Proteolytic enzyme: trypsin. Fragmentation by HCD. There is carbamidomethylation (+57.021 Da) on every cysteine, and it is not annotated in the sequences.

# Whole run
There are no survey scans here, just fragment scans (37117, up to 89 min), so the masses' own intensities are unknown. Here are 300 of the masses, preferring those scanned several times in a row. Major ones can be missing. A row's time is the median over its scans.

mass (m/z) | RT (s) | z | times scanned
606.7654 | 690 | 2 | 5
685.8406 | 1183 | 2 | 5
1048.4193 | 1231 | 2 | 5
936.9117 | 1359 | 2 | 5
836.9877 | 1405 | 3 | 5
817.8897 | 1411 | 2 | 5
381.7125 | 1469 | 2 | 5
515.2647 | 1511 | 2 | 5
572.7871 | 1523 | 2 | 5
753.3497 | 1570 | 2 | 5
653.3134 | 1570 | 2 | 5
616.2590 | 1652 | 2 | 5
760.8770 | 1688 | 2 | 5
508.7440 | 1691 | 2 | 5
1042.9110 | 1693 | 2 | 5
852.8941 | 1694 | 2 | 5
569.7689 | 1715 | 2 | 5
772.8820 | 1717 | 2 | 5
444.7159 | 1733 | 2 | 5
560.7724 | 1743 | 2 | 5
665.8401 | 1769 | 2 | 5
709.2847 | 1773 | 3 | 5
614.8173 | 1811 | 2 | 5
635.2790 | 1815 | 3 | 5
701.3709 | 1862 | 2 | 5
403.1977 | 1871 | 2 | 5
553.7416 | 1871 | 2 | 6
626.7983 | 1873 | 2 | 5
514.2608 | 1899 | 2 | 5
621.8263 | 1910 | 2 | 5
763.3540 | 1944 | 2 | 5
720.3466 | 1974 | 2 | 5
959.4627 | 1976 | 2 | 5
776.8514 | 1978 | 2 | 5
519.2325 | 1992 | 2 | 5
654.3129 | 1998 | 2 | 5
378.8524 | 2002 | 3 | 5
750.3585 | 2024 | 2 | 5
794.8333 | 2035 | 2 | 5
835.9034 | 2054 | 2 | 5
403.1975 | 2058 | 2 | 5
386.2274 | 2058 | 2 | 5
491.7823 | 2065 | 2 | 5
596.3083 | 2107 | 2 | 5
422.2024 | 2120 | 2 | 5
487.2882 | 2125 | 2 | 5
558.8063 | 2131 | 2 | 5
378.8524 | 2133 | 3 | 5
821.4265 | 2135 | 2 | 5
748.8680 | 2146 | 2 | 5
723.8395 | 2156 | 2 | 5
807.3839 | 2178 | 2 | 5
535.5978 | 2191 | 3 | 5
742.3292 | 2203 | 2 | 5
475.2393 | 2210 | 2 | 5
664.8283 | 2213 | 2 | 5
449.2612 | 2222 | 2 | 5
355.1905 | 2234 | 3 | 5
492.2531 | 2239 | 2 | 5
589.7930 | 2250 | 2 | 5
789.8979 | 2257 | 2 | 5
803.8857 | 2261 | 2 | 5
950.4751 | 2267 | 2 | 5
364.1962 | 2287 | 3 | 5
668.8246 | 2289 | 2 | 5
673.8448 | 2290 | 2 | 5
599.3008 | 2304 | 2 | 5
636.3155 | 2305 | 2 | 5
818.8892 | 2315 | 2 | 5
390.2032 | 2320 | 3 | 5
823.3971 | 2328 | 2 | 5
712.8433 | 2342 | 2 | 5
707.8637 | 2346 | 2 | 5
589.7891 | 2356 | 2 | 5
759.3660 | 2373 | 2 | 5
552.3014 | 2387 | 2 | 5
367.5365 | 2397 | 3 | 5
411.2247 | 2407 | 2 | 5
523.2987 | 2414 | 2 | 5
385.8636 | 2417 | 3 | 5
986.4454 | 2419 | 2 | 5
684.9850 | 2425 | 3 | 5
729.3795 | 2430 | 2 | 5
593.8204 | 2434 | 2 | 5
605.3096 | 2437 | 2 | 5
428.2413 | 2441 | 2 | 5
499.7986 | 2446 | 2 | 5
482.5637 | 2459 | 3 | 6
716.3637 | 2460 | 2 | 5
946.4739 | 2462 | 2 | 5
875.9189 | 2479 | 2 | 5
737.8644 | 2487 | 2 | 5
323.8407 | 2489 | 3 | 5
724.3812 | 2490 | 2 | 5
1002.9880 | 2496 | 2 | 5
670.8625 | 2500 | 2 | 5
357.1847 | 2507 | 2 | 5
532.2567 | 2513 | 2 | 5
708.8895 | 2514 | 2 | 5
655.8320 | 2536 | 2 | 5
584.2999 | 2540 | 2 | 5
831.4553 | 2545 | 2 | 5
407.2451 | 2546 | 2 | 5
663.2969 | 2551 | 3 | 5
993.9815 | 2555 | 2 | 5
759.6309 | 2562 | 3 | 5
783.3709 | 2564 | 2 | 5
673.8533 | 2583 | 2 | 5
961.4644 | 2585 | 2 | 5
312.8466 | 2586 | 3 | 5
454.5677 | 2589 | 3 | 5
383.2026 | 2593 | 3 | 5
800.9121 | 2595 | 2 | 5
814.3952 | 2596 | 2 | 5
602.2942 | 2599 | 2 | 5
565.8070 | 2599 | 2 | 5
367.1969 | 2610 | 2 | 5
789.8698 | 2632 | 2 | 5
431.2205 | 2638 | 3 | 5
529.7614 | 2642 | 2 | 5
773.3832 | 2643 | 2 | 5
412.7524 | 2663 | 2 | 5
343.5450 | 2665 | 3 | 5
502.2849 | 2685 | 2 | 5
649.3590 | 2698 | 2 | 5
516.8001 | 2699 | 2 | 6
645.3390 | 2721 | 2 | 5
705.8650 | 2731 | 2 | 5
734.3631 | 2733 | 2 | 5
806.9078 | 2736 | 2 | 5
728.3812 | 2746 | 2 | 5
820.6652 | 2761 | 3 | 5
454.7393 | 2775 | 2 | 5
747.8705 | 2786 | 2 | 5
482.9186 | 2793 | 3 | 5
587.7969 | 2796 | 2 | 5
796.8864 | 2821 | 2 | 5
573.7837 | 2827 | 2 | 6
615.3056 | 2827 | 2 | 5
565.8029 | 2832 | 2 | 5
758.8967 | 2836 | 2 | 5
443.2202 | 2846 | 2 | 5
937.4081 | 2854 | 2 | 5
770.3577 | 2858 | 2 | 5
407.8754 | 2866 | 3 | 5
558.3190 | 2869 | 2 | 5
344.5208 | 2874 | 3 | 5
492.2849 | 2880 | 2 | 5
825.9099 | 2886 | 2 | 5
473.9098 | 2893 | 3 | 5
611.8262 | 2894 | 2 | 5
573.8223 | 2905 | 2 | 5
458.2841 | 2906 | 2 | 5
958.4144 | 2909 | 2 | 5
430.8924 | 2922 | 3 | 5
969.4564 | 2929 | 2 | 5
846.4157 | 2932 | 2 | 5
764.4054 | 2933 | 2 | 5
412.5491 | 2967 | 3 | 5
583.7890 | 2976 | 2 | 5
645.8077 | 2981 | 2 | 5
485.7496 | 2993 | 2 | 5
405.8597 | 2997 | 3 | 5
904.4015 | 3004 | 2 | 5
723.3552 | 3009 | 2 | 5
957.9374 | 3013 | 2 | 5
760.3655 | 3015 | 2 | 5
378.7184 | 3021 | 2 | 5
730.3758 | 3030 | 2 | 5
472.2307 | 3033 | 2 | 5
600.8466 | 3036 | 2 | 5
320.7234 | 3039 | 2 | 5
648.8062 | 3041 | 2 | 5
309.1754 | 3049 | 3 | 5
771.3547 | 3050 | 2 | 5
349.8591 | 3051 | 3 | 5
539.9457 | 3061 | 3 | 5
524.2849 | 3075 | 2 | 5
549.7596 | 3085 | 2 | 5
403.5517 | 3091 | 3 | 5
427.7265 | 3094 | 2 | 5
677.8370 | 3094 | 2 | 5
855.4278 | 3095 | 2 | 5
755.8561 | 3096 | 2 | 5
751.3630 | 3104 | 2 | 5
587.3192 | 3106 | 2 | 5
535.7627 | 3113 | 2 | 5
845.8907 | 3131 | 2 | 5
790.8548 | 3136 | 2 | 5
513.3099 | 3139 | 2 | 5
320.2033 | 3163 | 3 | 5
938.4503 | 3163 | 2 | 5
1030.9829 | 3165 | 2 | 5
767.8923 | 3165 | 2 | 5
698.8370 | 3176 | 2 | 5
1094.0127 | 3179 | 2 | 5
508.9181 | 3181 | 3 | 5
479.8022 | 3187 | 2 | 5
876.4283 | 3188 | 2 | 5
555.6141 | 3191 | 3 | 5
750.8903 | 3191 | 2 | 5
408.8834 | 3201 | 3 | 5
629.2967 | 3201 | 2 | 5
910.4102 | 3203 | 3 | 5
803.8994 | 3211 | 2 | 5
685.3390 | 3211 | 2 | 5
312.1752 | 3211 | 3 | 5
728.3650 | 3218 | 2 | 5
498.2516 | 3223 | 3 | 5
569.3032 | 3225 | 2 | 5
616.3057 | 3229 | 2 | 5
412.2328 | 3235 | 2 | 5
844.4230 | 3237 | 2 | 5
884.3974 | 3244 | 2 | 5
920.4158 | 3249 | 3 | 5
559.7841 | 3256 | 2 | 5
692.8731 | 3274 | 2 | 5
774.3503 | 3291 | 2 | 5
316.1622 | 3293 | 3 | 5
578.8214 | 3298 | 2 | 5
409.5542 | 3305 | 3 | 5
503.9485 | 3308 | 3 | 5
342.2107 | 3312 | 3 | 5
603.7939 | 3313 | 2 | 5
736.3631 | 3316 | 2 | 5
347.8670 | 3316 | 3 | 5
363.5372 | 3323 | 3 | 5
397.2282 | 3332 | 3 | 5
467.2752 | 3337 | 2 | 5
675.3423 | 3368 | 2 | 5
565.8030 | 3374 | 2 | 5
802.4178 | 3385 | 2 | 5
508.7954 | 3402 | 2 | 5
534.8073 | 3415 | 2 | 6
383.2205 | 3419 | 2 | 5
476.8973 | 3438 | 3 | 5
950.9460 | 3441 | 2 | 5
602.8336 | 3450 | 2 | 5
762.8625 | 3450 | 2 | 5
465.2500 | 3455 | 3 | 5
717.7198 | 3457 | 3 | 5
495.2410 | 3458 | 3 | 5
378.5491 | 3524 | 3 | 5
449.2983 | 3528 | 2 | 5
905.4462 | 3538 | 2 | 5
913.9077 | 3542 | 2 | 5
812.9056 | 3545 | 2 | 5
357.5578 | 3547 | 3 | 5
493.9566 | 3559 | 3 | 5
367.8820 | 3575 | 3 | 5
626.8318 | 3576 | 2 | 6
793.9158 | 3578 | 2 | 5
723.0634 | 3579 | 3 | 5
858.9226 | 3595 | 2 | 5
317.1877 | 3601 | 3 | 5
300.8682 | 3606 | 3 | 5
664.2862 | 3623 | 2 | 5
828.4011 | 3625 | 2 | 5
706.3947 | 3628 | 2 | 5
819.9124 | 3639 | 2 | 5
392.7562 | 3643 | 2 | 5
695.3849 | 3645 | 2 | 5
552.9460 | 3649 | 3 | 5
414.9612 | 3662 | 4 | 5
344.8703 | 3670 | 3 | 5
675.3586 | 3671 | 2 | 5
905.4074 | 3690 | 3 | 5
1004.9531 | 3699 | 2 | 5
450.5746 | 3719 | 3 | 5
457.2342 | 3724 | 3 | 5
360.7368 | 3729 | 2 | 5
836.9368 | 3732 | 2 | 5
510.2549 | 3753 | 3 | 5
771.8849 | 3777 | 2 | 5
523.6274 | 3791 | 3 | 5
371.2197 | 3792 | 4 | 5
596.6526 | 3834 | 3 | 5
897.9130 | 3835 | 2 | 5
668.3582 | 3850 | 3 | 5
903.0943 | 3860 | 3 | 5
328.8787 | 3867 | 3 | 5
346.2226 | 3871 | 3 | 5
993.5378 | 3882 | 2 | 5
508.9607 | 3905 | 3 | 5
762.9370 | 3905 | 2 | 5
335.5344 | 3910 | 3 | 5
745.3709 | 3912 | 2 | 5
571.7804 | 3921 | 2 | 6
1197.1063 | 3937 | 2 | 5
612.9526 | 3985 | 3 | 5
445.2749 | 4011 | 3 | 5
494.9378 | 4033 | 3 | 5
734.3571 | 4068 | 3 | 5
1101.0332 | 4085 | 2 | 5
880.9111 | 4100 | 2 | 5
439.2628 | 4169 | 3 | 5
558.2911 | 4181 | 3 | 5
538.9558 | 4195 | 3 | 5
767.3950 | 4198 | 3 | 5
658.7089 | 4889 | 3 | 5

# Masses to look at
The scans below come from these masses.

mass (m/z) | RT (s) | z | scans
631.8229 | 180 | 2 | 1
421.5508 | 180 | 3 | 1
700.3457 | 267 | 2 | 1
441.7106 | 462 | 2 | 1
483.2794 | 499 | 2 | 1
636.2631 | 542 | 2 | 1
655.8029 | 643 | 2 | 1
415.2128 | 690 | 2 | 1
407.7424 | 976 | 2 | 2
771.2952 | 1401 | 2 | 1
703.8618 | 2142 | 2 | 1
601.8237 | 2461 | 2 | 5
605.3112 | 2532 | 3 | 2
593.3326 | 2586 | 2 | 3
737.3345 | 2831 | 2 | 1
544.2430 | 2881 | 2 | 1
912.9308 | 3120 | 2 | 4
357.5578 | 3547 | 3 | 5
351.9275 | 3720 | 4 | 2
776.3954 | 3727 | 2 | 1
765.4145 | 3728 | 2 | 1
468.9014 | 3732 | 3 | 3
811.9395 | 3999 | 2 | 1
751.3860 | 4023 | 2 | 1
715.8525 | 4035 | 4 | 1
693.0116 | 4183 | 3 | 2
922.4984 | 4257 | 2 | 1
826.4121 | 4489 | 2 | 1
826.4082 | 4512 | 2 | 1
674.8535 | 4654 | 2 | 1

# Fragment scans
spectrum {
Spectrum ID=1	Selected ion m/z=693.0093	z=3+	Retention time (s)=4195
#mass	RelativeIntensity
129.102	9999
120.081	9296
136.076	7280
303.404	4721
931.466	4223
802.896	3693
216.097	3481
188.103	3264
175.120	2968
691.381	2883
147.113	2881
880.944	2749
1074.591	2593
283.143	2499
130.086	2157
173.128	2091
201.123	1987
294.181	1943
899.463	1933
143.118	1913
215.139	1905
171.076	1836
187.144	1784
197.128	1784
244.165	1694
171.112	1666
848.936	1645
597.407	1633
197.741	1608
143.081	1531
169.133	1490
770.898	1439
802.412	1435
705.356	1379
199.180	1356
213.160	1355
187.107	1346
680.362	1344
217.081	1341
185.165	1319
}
First choice: NTTGVSEDTLKEFTIM[+15.9949]FK
Certainty: 90%
Fragment ions: immonium F at 120.08, y1-H2O at 129.10, y1-NH3 at 130.09, y1 at 147.11, a2 at 188.10, b2 at 216.10, y2 at 294.18, y13-CH4SO 2+ at 770.90, y6 at 802.41, y13 2+ at 802.90, y15 2+ at 880.94, y7 at 931.47

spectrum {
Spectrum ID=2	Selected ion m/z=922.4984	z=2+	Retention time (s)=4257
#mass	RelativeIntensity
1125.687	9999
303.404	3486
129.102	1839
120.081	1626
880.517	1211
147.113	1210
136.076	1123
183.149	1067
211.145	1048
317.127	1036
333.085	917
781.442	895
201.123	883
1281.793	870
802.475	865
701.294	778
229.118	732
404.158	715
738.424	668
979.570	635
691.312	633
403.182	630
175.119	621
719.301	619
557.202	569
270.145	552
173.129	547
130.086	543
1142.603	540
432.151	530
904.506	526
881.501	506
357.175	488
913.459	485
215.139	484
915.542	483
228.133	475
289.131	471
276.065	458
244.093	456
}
First choice: SSIDCGVPLITNLEVVK
Certainty: 90%
Fragment ions: y1-H2O at 129.10, y1-NH3 at 130.09, y1 at 147.11, b3-H2O at 270.15, internal-CGV at 317.13, internal-DCG at 333.09, internal-NLE at 357.18, b4 at 403.18, internal-DCGV at 432.15, a7 at 691.31, b7-H2O at 701.29, b7 at 719.30, y8 at 915.54, y10 at 1125.69

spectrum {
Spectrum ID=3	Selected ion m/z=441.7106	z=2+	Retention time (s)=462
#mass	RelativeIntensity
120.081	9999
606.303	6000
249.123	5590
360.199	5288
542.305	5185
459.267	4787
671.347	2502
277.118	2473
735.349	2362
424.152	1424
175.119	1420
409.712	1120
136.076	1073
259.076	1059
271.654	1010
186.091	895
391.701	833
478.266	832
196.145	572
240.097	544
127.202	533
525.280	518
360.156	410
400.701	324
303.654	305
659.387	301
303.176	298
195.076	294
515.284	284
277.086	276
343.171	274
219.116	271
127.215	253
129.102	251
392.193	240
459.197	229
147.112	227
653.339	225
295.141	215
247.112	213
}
First choice: FEM[+15.9949]VGQR
Certainty: 99%
Fragment ions: immonium F at 120.08, y1 at 175.12, internal-M[+15.9949]V-CO at 219.12, internal-M[+15.9949]V at 247.11, a2 at 249.12, internal-EM[+15.9949]-H2O at 259.08, y5-CH4SO 2+ at 271.65, internal-EM[+15.9949] at 277.09, b2 at 277.12, y5-NH3 2+ at 295.14, y2 at 303.18, y5 2+ at 303.65, y3-NH3 at 343.17, b3-CH4SO at 360.16, y3 at 360.20, prec-CH4SO 2+ at 409.71, b3 at 424.15, y4 at 459.27, y5-CH4SO at 542.31, y5 at 606.30, y6-CH4SO at 671.35, y6 at 735.35

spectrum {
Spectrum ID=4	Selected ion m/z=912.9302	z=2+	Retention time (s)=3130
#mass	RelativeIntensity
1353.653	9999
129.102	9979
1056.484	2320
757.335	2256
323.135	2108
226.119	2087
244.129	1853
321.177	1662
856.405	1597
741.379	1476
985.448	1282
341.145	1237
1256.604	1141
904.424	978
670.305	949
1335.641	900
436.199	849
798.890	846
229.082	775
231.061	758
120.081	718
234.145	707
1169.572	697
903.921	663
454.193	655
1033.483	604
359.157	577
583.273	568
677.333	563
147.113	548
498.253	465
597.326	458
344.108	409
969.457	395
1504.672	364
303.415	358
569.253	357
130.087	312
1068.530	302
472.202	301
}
First choice: [+42.0106]-ADDKPSLAEVSSFDSSK
Certainty: 99%
Fragment ions: immonium F at 120.08, y1-H2O at 129.10, y1-NH3 at 130.09, y1 at 147.11, b2 at 229.08, internal-DD at 231.06, y2 at 234.15, internal-DK at 244.13, y3 at 321.18, b3 at 344.11, internal-DDK at 359.16, y4 at 436.20, b4-H2O at 454.19, b4 at 472.20, internal-PSLAE at 498.25, b5 at 569.25, y5 at 583.27, internal-PSLAEV at 597.33, y6 at 670.31, y13 2+ at 677.33, y14 2+ at 741.38, y7 at 757.34, y15 2+ at 798.89, y8 at 856.41, prec-H2O 2+ at 903.92, prec-NH3 2+ at 904.42, b9 at 969.46, y9 at 985.45, y10 at 1056.48, b10 at 1068.53, y11 at 1169.57, y12 at 1256.60, y13-H2O at 1335.64, y13 at 1353.65, b14 at 1504.67

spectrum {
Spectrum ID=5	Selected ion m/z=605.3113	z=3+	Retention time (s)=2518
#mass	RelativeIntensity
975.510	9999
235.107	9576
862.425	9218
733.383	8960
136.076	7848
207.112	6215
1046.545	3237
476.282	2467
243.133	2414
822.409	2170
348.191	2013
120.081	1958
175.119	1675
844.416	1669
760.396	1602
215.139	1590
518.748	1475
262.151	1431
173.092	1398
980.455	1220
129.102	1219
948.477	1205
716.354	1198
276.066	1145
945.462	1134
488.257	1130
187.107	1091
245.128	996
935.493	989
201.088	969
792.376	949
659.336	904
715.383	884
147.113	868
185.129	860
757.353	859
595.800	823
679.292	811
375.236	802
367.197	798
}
First choice: unassigned
Seems to contain ions of: YALEQETLSR, charge 2, m/z 605.31; its peaks: y1 at 175.12, b2 at 235.11, y2 at 262.15, b3 at 348.19, y3 at 375.24, y4 at 476.28, y6 at 733.38, y7 at 862.43, y8 at 975.51, y9 at 1046.55

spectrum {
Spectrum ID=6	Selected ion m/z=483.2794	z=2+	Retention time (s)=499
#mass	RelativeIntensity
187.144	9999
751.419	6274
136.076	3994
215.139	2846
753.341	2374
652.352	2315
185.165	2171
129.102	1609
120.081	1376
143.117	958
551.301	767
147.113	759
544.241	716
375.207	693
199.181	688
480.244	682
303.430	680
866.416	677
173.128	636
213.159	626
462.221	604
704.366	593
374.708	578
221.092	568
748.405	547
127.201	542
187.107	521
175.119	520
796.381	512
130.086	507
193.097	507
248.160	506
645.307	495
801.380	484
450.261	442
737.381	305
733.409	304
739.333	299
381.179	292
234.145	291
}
First choice: TIVTTTTTK
Certainty: 99%
Fragment ions: y1-H2O at 129.10, y1-NH3 at 130.09, y1 at 147.11, internal-IV-CO at 185.17, a2 at 187.14, internal-IV at 213.16, b2 at 215.14, y2 at 248.16, y4 at 450.26, y5 at 551.30, y6 at 652.35, y7-H2O at 733.41, y7 at 751.42

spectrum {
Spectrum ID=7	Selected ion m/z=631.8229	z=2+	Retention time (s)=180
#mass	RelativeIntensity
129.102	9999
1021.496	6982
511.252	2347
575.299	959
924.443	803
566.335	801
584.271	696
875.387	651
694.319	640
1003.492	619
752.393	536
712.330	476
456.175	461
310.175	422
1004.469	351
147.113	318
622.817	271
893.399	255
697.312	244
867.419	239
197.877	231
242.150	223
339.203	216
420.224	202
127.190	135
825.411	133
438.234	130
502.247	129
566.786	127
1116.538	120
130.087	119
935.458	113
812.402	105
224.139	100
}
First choice: [+42.0106]-AKPGDADKQYK
Certainty: 99%
Fragment ions: y1-H2O at 129.10, y1-NH3 at 130.09, y1 at 147.11, b2-H2O at 224.14, b2 at 242.15, y2 at 310.18, b3 at 339.20, y3-H2O at 420.22, y3 at 438.23, internal-PGDAD at 456.18, y9-H2O 2+ at 502.25, b5 at 511.25, y4 at 566.34, y10-NH3 2+ at 566.79, y10 2+ at 575.30, internal-PGDADK at 584.27, prec-H2O 2+ at 622.82, b7 at 697.31, y6 at 752.39, b8 at 825.41, y7 at 867.42, y8 at 924.44, b9-H2O at 935.46, y9-H2O at 1003.49, y9-NH3 at 1004.47, y9 at 1021.50, b10 at 1116.54

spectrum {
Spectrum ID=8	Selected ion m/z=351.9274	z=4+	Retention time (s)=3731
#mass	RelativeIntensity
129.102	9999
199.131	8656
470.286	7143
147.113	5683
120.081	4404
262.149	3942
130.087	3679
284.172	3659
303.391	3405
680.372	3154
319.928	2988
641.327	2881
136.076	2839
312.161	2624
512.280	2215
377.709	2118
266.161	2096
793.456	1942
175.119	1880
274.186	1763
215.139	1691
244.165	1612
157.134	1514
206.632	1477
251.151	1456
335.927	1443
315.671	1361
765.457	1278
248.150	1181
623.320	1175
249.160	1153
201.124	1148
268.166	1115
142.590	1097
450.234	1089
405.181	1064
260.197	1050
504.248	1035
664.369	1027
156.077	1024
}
First choice: M[+15.9949]KEVM[+15.9949]LEDLHK
Certainty: 99%
Fragment ions: y1-H2O at 129.10, y1-NH3 at 130.09, y2 2+ at 142.59, y1 at 147.11, y3 2+ at 199.13, y2-H2O at 266.16, y2 at 284.17, y5-H2O 2+ at 312.16, prec-CH4SO 4+ at 335.93, y6 2+ at 377.71, b3 at 405.18, b4 at 504.25, y4 at 512.28, y5-H2O at 623.32, y5 at 641.33

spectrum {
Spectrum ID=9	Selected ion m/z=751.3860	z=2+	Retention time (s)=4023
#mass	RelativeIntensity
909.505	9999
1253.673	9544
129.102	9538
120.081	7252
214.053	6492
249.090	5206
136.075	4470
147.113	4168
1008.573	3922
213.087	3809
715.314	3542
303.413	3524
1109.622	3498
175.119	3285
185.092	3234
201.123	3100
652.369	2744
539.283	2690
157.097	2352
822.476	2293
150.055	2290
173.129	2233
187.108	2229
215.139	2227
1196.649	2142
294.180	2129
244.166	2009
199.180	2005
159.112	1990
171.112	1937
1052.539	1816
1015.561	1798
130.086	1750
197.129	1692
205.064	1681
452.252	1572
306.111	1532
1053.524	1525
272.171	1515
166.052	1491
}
First choice: TM[+15.9949]GSTVSAVLSSAFK
Certainty: 99%
Fragment ions: immonium F at 120.08, y1-H2O at 129.10, y1-NH3 at 130.09, y1 at 147.11, internal-VS-CO at 159.11, internal-AV at 171.11, internal-TV-CO at 173.13, b2-CH4SO at 185.09, internal-VS at 187.11, internal-TV at 201.12, internal-M[+15.9949]G at 205.06, b2 at 249.09, y2 at 294.18, b3 at 306.11, y4 at 452.25, y5 at 539.28, y6 at 652.37, y8 at 822.48, y9 at 909.51, y10 at 1008.57, y11 at 1109.62, y12 at 1196.65, y13 at 1253.67

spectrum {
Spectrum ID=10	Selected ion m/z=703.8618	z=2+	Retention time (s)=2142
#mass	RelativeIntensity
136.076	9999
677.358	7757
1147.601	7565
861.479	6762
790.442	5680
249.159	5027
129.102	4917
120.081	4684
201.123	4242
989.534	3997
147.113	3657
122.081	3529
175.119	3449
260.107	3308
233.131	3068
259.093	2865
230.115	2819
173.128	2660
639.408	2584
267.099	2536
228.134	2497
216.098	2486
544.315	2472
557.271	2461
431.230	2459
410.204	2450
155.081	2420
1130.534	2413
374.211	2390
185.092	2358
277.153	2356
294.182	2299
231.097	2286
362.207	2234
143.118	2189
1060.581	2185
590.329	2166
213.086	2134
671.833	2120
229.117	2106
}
First choice: VCSAQAISGTGSLR
Certainty: 90%
Fragment ions: y1 at 175.12, internal-GTG at 216.10, b2 at 260.11, y6 at 590.33, y7 at 677.36, y8 at 790.44, y9 at 861.48, y10 at 989.53, y11 at 1060.58, y12 at 1147.60

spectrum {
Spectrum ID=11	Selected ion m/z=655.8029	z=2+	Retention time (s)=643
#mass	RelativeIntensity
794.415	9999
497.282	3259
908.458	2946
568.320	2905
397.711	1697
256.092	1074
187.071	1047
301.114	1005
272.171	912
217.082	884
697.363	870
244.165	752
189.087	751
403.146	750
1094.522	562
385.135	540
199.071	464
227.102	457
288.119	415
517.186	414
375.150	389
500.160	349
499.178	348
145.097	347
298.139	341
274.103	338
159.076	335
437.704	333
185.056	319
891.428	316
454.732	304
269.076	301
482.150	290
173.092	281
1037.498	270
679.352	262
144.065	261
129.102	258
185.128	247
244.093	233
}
First choice: DTGENPEAPQPR
Certainty: 99%
Fragment ions: internal-TG at 159.08, internal-GE at 187.07, a2 at 189.09, b2-H2O at 199.07, b2 at 217.08, internal-PE at 227.10, internal-EN at 244.09, b3-H2O at 256.09, y2 at 272.17, b3 at 274.10, internal-TGE at 288.12, internal-PEA at 298.14, internal-GEN at 301.11, a4 at 375.15, b4-H2O at 385.14, y7 2+ at 397.71, b4 at 403.15, y8 2+ at 454.73, y4 at 497.28, b5-H2O at 499.18, b5-NH3 at 500.16, b5 at 517.19, y5 at 568.32, y6-H2O at 679.35, y6 at 697.36, y7 at 794.42, y8-NH3 at 891.43, y8 at 908.46, y9 at 1037.50, y10 at 1094.52

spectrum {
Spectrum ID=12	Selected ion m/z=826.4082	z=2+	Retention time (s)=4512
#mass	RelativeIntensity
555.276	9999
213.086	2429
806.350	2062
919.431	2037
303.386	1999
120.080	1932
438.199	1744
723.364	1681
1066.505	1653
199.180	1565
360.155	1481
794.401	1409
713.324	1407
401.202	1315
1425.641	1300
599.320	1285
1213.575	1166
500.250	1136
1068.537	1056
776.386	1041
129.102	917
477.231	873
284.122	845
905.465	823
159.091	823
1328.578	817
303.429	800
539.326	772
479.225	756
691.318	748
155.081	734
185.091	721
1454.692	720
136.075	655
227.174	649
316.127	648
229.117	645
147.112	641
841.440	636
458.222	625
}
First choice: LLPDFFLDVDGSDAK
Certainty: 90%
Fragment ions: immonium F at 120.08, y1-H2O at 129.10, y1 at 147.11, a2 at 199.18, b2 at 227.17, internal-PDF at 360.16, y5 at 477.23, y7 at 691.32, y13 2+ at 713.32, y8 at 806.35, y9 at 919.43, y10 at 1066.51, y11 at 1213.58, y12 at 1328.58, y13 at 1425.64

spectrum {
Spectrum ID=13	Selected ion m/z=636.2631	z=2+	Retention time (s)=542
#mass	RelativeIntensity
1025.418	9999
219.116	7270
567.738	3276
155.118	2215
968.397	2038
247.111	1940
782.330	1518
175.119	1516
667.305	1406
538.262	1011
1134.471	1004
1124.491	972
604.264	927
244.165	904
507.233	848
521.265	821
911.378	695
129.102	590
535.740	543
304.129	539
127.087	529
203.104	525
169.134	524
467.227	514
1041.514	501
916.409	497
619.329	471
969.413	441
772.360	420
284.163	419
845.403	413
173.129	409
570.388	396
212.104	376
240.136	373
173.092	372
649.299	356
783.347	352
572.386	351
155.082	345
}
First choice: M[+15.9949]VGGEDEAYER
Certainty: 99%
Fragment ions: y1 at 175.12, a2 at 219.12, b3-CH4SO at 240.14, b2 at 247.11, b3 at 304.13, y3 at 467.23, y4 at 538.26, prec-CH4SO 2+ at 604.26, y5-H2O at 649.30, y5 at 667.31, y6 at 782.33, y7 at 911.38, y8 at 968.40, y9 at 1025.42, y10 at 1124.49

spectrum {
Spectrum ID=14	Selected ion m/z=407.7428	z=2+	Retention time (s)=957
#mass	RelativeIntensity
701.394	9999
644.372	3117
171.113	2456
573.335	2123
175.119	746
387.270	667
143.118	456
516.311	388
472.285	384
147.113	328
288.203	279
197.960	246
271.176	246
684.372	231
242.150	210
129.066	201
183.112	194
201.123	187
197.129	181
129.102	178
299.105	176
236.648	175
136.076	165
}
First choice: IGAGEVIR
Certainty: 99%
Fragment ions: internal-GA at 129.07, a2 at 143.12, b2 at 171.11, y1 at 175.12, b3 at 242.15, y2-NH3 at 271.18, y2 at 288.20, y3 at 387.27, y4 at 516.31, y5 at 573.34, y6 at 644.37, y7-NH3 at 684.37, y7 at 701.39

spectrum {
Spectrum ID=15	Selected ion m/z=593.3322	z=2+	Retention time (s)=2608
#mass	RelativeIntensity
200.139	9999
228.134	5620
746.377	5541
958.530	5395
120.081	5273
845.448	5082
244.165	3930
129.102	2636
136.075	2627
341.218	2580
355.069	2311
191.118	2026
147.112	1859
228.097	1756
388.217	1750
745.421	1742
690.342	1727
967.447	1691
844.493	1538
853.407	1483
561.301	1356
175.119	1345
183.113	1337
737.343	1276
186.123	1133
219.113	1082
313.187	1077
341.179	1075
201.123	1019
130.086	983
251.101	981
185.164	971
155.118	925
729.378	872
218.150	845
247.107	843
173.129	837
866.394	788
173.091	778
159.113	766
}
First choice: NILVGNNNTVK
Certainty: 90%
Fragment ions: y1-H2O at 129.10, y1-NH3 at 130.09, y1 at 147.11, internal-TV-CO at 173.13, internal-TV-H2O at 183.11, a2 at 200.14, internal-TV at 201.12, b2 at 228.13, b3 at 341.22, y7 at 746.38, y8 at 845.45, y9 at 958.53

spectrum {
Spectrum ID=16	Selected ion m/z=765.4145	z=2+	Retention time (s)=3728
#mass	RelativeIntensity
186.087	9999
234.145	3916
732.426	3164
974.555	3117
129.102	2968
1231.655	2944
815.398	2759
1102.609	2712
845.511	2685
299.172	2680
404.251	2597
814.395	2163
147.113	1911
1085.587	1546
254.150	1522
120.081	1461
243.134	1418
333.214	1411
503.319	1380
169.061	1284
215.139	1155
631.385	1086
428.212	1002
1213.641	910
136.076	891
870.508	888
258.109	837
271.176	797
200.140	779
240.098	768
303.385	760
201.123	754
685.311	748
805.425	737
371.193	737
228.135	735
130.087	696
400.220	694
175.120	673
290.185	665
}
First choice: ANIEQELTQVAVSK
Certainty: 99%
Fragment ions: y1-H2O at 129.10, y1-NH3 at 130.09, y1 at 147.11, b2-NH3 at 169.06, b2 at 186.09, internal-NI-CO at 200.14, internal-LT at 215.14, internal-NI at 228.14, y2 at 234.15, internal-EQ-H2O at 240.10, internal-IE at 243.13, internal-EQ at 258.11, a3 at 271.18, b3 at 299.17, y3 at 333.21, internal-IEQ at 371.19, a4 at 400.22, y4 at 404.25, b4 at 428.21, y5 at 503.32, b6 at 685.31, y7 at 732.43, y8 at 845.51, y9 at 974.56, y10-NH3 at 1085.59, y10 at 1102.61, y11-H2O at 1213.64, y11 at 1231.66

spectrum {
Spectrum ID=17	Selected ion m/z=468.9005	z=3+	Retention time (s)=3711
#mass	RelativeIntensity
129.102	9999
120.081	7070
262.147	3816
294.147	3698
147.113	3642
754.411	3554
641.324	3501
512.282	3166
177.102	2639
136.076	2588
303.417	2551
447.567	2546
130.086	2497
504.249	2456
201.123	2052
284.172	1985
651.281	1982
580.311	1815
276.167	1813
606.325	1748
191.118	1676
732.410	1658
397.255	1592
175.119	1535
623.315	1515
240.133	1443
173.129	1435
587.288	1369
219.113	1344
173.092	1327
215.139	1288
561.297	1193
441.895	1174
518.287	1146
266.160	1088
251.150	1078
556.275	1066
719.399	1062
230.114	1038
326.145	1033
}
Same neutral mass as scan 8, in a different charge state and at about the same time. Shared peaks include scan 8's b4, y1, y2, y4 and y5.
First choice: M[+15.9949]KEVM[+15.9949]LEDLHK
Certainty: 99%
Fragment ions: y1-H2O at 129.10, y1-NH3 at 130.09, y1 at 147.11, y2-H2O at 266.16, y2 at 284.17, b5 2+ at 326.15, y3 at 397.26, prec-CH4SO 3+ at 447.57, b4 at 504.25, y4 at 512.28, y9-H2O 2+ at 556.28, b5-CH4SO at 587.29, y5-H2O at 623.32, y5 at 641.32, b5 at 651.28, y6 at 754.41

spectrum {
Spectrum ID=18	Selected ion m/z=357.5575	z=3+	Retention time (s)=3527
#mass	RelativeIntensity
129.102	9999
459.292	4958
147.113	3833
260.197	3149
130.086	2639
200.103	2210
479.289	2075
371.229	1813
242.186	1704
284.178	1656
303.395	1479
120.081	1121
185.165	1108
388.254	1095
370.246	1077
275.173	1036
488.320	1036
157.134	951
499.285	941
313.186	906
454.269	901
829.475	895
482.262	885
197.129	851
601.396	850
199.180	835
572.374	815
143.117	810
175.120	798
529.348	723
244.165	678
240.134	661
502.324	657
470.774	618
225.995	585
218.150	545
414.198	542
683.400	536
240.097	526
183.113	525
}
First choice: LKEQIAQLK
Certainty: 99%
Fragment ions: y1-H2O at 129.10, y1-NH3 at 130.09, y1 at 147.11, internal-AQ at 200.10, b2 at 242.19, y2 at 260.20, internal-QIA at 313.19, y3-H2O at 370.25, b3 at 371.23, y3 at 388.25, b8-NH3 2+ at 454.27, y4 at 459.29, y8-NH3 2+ at 470.77, y8 2+ at 479.29, b4-NH3 at 482.26, b4 at 499.29, y5 at 572.37, b6 at 683.40, y7 at 829.48

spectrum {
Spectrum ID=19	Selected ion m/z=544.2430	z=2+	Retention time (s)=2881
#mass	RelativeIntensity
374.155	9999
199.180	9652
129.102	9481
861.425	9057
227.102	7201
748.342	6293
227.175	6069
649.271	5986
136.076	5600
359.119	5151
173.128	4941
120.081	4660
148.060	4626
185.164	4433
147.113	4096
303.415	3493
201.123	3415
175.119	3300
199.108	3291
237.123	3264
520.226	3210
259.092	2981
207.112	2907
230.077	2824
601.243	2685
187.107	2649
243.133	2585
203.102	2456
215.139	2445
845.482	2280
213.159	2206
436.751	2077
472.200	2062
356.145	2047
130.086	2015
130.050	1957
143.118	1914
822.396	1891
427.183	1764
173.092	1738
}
First choice: DNEIEIPEE
Certainty: 99%
Fragment ions: y1-H2O at 130.05, y1 at 148.06, b2 at 230.08, y2-H2O at 259.09, y3-H2O at 356.15, b3 at 359.12, y3 at 374.16, b4 at 472.20, b5 at 601.24

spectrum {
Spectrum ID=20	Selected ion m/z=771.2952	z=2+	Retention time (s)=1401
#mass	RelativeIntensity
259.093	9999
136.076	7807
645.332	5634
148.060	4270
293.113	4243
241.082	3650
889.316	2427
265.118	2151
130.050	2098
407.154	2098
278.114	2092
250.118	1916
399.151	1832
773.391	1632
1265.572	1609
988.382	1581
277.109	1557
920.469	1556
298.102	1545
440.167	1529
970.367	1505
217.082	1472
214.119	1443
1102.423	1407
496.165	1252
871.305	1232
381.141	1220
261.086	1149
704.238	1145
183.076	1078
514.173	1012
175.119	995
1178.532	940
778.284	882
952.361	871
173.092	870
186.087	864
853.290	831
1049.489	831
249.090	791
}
First choice: EADTDGDGQVNYEE
Certainty: 90%
Fragment ions: y1-H2O at 130.05, immonium Y at 136.08, y1 at 148.06, a2 at 173.09, b2-H2O at 183.08, internal-GQ at 186.09, internal-VN at 214.12, internal-DT at 217.08, internal-NY-CO at 250.12, y2-H2O at 259.09, internal-YE-CO at 265.12, internal-NY at 278.11, internal-YE at 293.11, b3-H2O at 298.10, b4-H2O at 399.15, internal-NYE at 407.15, y3 at 440.17, b5-H2O at 514.17, b7 at 704.24, b9-H2O at 871.31, b9 at 889.32, b10-H2O at 970.37, b10 at 988.38, b11 at 1102.42

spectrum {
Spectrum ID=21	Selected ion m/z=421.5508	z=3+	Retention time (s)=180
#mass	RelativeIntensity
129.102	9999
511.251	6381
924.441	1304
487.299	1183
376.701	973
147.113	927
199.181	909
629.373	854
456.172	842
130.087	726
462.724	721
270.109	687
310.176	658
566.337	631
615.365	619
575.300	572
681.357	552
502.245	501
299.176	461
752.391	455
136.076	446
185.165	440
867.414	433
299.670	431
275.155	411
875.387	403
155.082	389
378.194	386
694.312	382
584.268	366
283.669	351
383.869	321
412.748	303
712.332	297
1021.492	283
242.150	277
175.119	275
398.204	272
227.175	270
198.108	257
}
The same neutral mass as scan 7, at another charge and at about the same time. Recurring here: that scan's y1, y2, y4, y6, y7, y8, y9 and y10 2+.
First choice: [+42.0106]-AKPGDADKQYK
Certainty: 99%
Fragment ions: y1-H2O at 129.10, y1-NH3 at 130.09, immonium Y at 136.08, y1 at 147.11, internal-PG at 155.08, b2 at 242.15, internal-PGD at 270.11, y4-NH3 2+ at 275.16, y4 2+ at 283.67, y2 at 310.18, y6 2+ at 376.70, y10 3+ at 383.87, internal-KPGD at 398.20, internal-PGDAD at 456.17, y8 2+ at 462.72, y9-H2O 2+ at 502.25, b5 at 511.25, y4 at 566.34, y10 2+ at 575.30, internal-PGDADK at 584.27, y5 at 681.36, y6 at 752.39, y7 at 867.41, y8 at 924.44, y9 at 1021.49

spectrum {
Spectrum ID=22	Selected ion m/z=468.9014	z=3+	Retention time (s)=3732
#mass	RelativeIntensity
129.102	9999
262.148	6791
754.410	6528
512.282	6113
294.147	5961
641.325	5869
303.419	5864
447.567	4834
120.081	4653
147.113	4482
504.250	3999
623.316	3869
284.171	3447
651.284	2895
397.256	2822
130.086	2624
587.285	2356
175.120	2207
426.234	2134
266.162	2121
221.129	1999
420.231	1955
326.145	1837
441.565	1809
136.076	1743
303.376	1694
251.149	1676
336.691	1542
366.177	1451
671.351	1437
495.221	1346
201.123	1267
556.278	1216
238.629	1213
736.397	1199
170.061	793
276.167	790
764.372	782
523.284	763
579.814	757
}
Same neutral mass as scan 8, in a different charge state and at about the same time. The peaks in common include that scan's b4, y1, y2, y4 and y5.
First choice: M[+15.9949]KEVM[+15.9949]LEDLHK
Certainty: 99%
Fragment ions: y1-H2O at 129.10, y1-NH3 at 130.09, y1 at 147.11, internal-LH at 251.15, y2-H2O at 266.16, y2 at 284.17, b5 2+ at 326.15, internal-DLH at 366.18, y3 at 397.26, prec-CH4SO 3+ at 447.57, internal-EDLH at 495.22, b4 at 504.25, y4 at 512.28, y9-H2O 2+ at 556.28, b5-CH4SO at 587.29, y5-H2O at 623.32, y5 at 641.33, b5 at 651.28, y6-H2O at 736.40, y6 at 754.41, b6 at 764.37

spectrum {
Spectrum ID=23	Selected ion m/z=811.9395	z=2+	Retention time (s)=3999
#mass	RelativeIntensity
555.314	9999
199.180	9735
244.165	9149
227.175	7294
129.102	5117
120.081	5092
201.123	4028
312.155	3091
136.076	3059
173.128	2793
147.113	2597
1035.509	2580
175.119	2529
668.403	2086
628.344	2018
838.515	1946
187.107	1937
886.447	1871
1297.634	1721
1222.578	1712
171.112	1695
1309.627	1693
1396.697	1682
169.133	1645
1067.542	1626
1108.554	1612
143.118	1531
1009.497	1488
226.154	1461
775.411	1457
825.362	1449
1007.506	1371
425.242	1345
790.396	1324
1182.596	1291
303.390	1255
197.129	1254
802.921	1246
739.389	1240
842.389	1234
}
First choice: LIVDDNDGLLPVDPK
Certainty: 99%
Fragment ions: y1-H2O at 129.10, internal-GL-CO at 143.12, y1 at 147.11, internal-PV-CO at 169.13, internal-GL at 171.11, internal-PV at 197.13, a2 at 199.18, y2-H2O at 226.15, b2 at 227.18, y2 at 244.17, internal-PVD at 312.16, internal-LPVD at 425.24, y5 at 555.31, y6 at 668.40, b8-NH3 at 825.36, b8 at 842.39, y11 at 1182.60, y12 at 1297.63, y13 at 1396.70

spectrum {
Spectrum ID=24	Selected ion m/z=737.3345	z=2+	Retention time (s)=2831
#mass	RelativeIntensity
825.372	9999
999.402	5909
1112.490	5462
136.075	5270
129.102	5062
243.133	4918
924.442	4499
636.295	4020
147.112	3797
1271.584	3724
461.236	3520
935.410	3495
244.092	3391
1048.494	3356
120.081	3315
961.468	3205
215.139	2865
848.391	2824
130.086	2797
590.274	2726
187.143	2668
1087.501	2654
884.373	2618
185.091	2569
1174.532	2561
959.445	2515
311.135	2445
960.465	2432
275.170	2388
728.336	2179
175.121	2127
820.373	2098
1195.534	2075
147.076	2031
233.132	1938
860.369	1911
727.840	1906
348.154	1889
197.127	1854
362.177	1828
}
First choice: LTM[+15.9949]LDM[+15.9949]FEGEGAK
Certainty: 99%
Fragment ions: immonium F at 120.08, y1-H2O at 129.10, y1-NH3 at 130.09, y1 at 147.11, a2 at 187.14, b2-H2O at 197.13, b2 at 215.14, internal-GEG at 244.09, y3 at 275.17, b3 at 362.18, y5 at 461.24, b5 at 590.27, prec-H2O 2+ at 728.34, b7 at 884.37, y9-CH4SO at 935.41, y9 at 999.40, y10-CH4SO at 1048.49, y10 at 1112.49, y11-CH4SO at 1195.53

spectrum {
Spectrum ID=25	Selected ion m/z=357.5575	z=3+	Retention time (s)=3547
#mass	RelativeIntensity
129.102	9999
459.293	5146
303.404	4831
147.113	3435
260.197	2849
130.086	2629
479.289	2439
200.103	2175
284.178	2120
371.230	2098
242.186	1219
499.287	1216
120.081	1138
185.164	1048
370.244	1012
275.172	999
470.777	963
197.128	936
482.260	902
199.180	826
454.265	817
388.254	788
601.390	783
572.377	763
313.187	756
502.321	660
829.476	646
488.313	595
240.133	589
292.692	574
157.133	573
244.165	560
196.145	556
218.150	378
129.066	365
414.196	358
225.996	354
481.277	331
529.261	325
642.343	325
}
The same precursor as scan 18 and at about the same time. Shared peaks include scan 18's b4, y1, y2, y3, y4, y5, y7 and y8 2+.
First choice: LKEQIAQLK
Certainty: 99%
Fragment ions: y1-H2O at 129.10, y1-NH3 at 130.09, y1 at 147.11, internal-AQ at 200.10, b2 at 242.19, y2 at 260.20, internal-QIA at 313.19, y3-H2O at 370.24, b3 at 371.23, y3 at 388.25, b8-NH3 2+ at 454.27, y4 at 459.29, y8-NH3 2+ at 470.78, y8 2+ at 479.29, b4-H2O at 481.28, b4-NH3 at 482.26, b4 at 499.29, y5 at 572.38, y7 at 829.48

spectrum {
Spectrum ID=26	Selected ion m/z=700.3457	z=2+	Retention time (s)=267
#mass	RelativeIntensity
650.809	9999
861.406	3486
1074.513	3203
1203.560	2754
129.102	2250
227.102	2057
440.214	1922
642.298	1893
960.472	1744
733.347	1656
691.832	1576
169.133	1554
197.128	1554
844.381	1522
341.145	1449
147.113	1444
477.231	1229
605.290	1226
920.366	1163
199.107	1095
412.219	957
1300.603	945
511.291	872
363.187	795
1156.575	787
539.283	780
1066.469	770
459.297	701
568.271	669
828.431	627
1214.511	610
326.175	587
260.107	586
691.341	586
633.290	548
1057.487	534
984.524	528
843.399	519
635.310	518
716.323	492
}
First choice: VPENVQQQNSEK
Certainty: 99%
Fragment ions: y1-H2O at 129.10, y1 at 147.11, a2 at 169.13, b2 at 197.13, internal-PE-CO at 199.11, internal-PE at 227.10, b3 at 326.18, internal-PEN at 341.15, y3 at 363.19, a4 at 412.22, b4 at 440.21, y4 at 477.23, a5 at 511.29, b5 at 539.28, internal-PENVQ at 568.27, y5 at 605.29, y11-NH3 2+ at 642.30, y11 2+ at 650.81, prec-H2O 2+ at 691.34, prec-NH3 2+ at 691.83, y6-NH3 at 716.32, y6 at 733.35, y7-H2O at 843.40, y7-NH3 at 844.38, y7 at 861.41, y8 at 960.47, y9-NH3 at 1057.49, y9 at 1074.51, y10 at 1203.56, y11 at 1300.60

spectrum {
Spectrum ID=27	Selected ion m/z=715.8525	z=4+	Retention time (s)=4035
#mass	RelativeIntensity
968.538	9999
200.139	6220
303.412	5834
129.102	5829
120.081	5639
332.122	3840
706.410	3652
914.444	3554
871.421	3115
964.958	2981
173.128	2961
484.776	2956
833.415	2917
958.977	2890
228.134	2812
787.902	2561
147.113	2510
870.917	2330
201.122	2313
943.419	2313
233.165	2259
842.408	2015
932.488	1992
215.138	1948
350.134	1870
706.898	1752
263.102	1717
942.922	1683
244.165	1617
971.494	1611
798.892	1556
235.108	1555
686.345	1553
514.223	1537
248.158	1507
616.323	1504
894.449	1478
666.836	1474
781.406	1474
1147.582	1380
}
First choice: TKNNVEFVTSGSSNNDTGKVFGSLETK
Certainty: 90%
Fragment ions: immonium F at 120.08, y1-H2O at 129.10, y1 at 147.11, y2 at 248.16, y6-H2O at 616.32, b6 at 686.35, y7 at 781.41, y15 2+ at 798.89, b7 at 833.42, y16 2+ at 842.41, y17 2+ at 870.92, y17 2+ 13C at 871.42, y18 2+ at 914.44, b8 at 932.49, y19 2+ at 964.96

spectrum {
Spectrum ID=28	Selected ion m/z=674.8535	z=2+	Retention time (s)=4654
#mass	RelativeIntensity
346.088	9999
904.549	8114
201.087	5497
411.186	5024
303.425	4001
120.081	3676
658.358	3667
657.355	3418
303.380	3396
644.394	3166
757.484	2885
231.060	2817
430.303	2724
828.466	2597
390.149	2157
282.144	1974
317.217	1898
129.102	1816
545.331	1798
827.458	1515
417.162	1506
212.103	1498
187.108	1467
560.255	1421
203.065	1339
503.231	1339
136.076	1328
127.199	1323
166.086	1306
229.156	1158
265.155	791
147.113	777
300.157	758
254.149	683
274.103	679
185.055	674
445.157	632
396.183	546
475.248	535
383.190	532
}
First choice: DDDVFLVDLGLK
Certainty: 99%
Fragment ions: immonium F at 120.08, y1-H2O at 129.10, y1 at 147.11, a2 at 203.07, b2 at 231.06, y3 at 317.22, b3 at 346.09, a4 at 417.16, y4 at 430.30, b4 at 445.16, y5 at 545.33, y6 at 644.39, y7 at 757.48, y8 at 904.55

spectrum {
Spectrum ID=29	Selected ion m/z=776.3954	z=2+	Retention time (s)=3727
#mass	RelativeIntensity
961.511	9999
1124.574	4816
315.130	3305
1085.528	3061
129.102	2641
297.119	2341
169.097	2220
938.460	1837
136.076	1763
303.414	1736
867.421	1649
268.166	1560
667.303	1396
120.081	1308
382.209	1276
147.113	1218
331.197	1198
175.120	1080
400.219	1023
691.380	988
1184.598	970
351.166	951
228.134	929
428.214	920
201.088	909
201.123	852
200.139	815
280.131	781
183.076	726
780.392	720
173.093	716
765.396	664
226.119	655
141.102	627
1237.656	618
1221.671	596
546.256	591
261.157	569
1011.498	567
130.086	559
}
First choice: EANIYPVQVSFER
Certainty: 99%
Fragment ions: immonium F at 120.08, immonium Y at 136.08, a2 at 173.09, y1 at 175.12, b2-H2O at 183.08, internal-NI-CO at 200.14, b2 at 201.09, internal-NI at 228.13, b3-H2O at 297.12, b3 at 315.13, a4 at 400.22, b4 at 428.21, y6 at 765.40, y8 at 961.51, y9 at 1124.57, y10 at 1237.66
Likely also present: EAPAVFASIGADYNK, charge 2, m/z 776.89; its peaks: y1 at 147.11, y2 at 261.16, y6 at 667.30, y7 at 780.39, y8 at 867.42, y9 at 938.46, y10 at 1085.53, y11 at 1184.60

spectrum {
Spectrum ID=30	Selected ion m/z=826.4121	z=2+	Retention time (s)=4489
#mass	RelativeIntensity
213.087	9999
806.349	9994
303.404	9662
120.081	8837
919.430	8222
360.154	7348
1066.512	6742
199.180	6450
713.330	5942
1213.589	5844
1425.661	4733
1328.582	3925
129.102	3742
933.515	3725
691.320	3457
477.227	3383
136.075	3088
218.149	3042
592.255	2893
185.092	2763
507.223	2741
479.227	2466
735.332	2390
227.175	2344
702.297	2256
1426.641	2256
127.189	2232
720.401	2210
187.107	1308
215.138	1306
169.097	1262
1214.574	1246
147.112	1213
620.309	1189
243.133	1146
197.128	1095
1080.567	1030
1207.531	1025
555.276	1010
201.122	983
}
The same precursor as scan 12 and at about the same time. Shared peaks include scan 12's y7, y8, y9, y10, y11, y12, y13 and y13 2+.
First choice: LLPDFFLDVDGSDAK
Certainty: 99%
Fragment ions: immonium F at 120.08, y1-H2O at 129.10, y1 at 147.11, internal-PD-CO at 185.09, a2 at 199.18, y2-NH3 at 201.12, internal-PD at 213.09, y2 at 218.15, b2 at 227.18, internal-PDF at 360.15, y5 at 477.23, internal-PDFF at 507.22, y6 at 592.26, internal-PDFFL at 620.31, y7 at 691.32, y13 2+ at 713.33, internal-PDFFLD at 735.33, y8 at 806.35, y9 at 919.43, y10 at 1066.51, y11 at 1213.59, y12 at 1328.58, y13 at 1425.66

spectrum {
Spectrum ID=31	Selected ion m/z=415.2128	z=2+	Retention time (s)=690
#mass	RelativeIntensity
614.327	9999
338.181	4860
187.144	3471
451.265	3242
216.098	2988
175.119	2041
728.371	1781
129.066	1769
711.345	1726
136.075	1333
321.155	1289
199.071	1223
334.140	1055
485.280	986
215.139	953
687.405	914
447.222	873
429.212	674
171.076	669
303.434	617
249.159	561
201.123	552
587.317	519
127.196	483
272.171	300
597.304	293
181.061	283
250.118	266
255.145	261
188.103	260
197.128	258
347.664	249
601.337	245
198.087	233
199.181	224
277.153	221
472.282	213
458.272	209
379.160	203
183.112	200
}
First choice: QSENVPR
Certainty: 90%
Fragment ions: y1 at 175.12, a2 at 188.10, b2-H2O at 198.09, b2-NH3 at 199.07, b2 at 216.10, y2-NH3 at 255.15, y2 at 272.17, y4 at 485.28, y5-NH3 at 597.30, y5 at 614.33

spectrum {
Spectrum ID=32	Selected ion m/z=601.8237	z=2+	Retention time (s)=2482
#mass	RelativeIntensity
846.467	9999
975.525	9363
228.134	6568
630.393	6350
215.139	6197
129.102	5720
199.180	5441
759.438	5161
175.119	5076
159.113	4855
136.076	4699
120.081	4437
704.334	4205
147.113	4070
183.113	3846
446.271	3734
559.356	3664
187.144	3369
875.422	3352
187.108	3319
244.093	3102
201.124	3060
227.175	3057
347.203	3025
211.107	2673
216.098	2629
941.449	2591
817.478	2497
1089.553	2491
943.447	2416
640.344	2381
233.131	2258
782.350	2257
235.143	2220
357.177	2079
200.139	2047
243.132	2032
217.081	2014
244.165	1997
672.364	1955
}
First choice: LNESEALVTAR
Certainty: 99%
Fragment ions: y1 at 175.12, internal-VT-H2O at 183.11, a2 at 200.14, internal-VT at 201.12, b2-NH3 at 211.11, internal-NE-CO at 216.10, internal-ES at 217.08, b2 at 228.13, internal-NE at 244.09, y3 at 347.20, b3 at 357.18, y4 at 446.27, y5 at 559.36, y6 at 630.39, y7 at 759.44, y8 at 846.47, y10 at 1089.55

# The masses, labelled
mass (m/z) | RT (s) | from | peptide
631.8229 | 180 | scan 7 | [+42.0106]-AKPGDADKQYK
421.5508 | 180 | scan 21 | [+42.0106]-AKPGDADKQYK
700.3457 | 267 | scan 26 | VPENVQQQNSEK
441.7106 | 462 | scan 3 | FEM[+15.9949]VGQR
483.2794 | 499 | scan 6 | TIVTTTTTK
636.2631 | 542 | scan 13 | M[+15.9949]VGGEDEAYER
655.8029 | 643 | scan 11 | DTGENPEAPQPR
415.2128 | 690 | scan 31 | QSENVPR
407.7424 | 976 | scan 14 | IGAGEVIR
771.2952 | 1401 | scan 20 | EADTDGDGQVNYEE
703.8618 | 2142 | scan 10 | VCSAQAISGTGSLR
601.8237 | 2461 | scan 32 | LNESEALVTAR
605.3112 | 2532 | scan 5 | unknown
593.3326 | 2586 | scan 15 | NILVGNNNTVK
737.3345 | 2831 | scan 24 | LTM[+15.9949]LDM[+15.9949]FEGEGAK
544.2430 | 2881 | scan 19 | DNEIEIPEE
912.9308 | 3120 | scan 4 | [+42.0106]-ADDKPSLAEVSSFDSSK
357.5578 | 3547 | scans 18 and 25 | LKEQIAQLK
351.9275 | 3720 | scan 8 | M[+15.9949]KEVM[+15.9949]LEDLHK
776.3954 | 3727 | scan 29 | EANIYPVQVSFER
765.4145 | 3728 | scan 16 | ANIEQELTQVAVSK
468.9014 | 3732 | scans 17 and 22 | M[+15.9949]KEVM[+15.9949]LEDLHK
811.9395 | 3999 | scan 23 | LIVDDNDGLLPVDPK
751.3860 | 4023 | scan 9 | TM[+15.9949]GSTVSAVLSSAFK
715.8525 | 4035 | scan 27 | TKNNVEFVTSGSSNNDTGKVFGSLETK
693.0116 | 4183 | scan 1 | NTTGVSEDTLKEFTIM[+15.9949]FK
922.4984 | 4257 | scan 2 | SSIDCGVPLITNLEVVK
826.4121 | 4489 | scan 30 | LLPDFFLDVDGSDAK
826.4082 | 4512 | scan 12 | LLPDFFLDVDGSDAK
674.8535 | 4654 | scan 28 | DDDVFLVDLGLK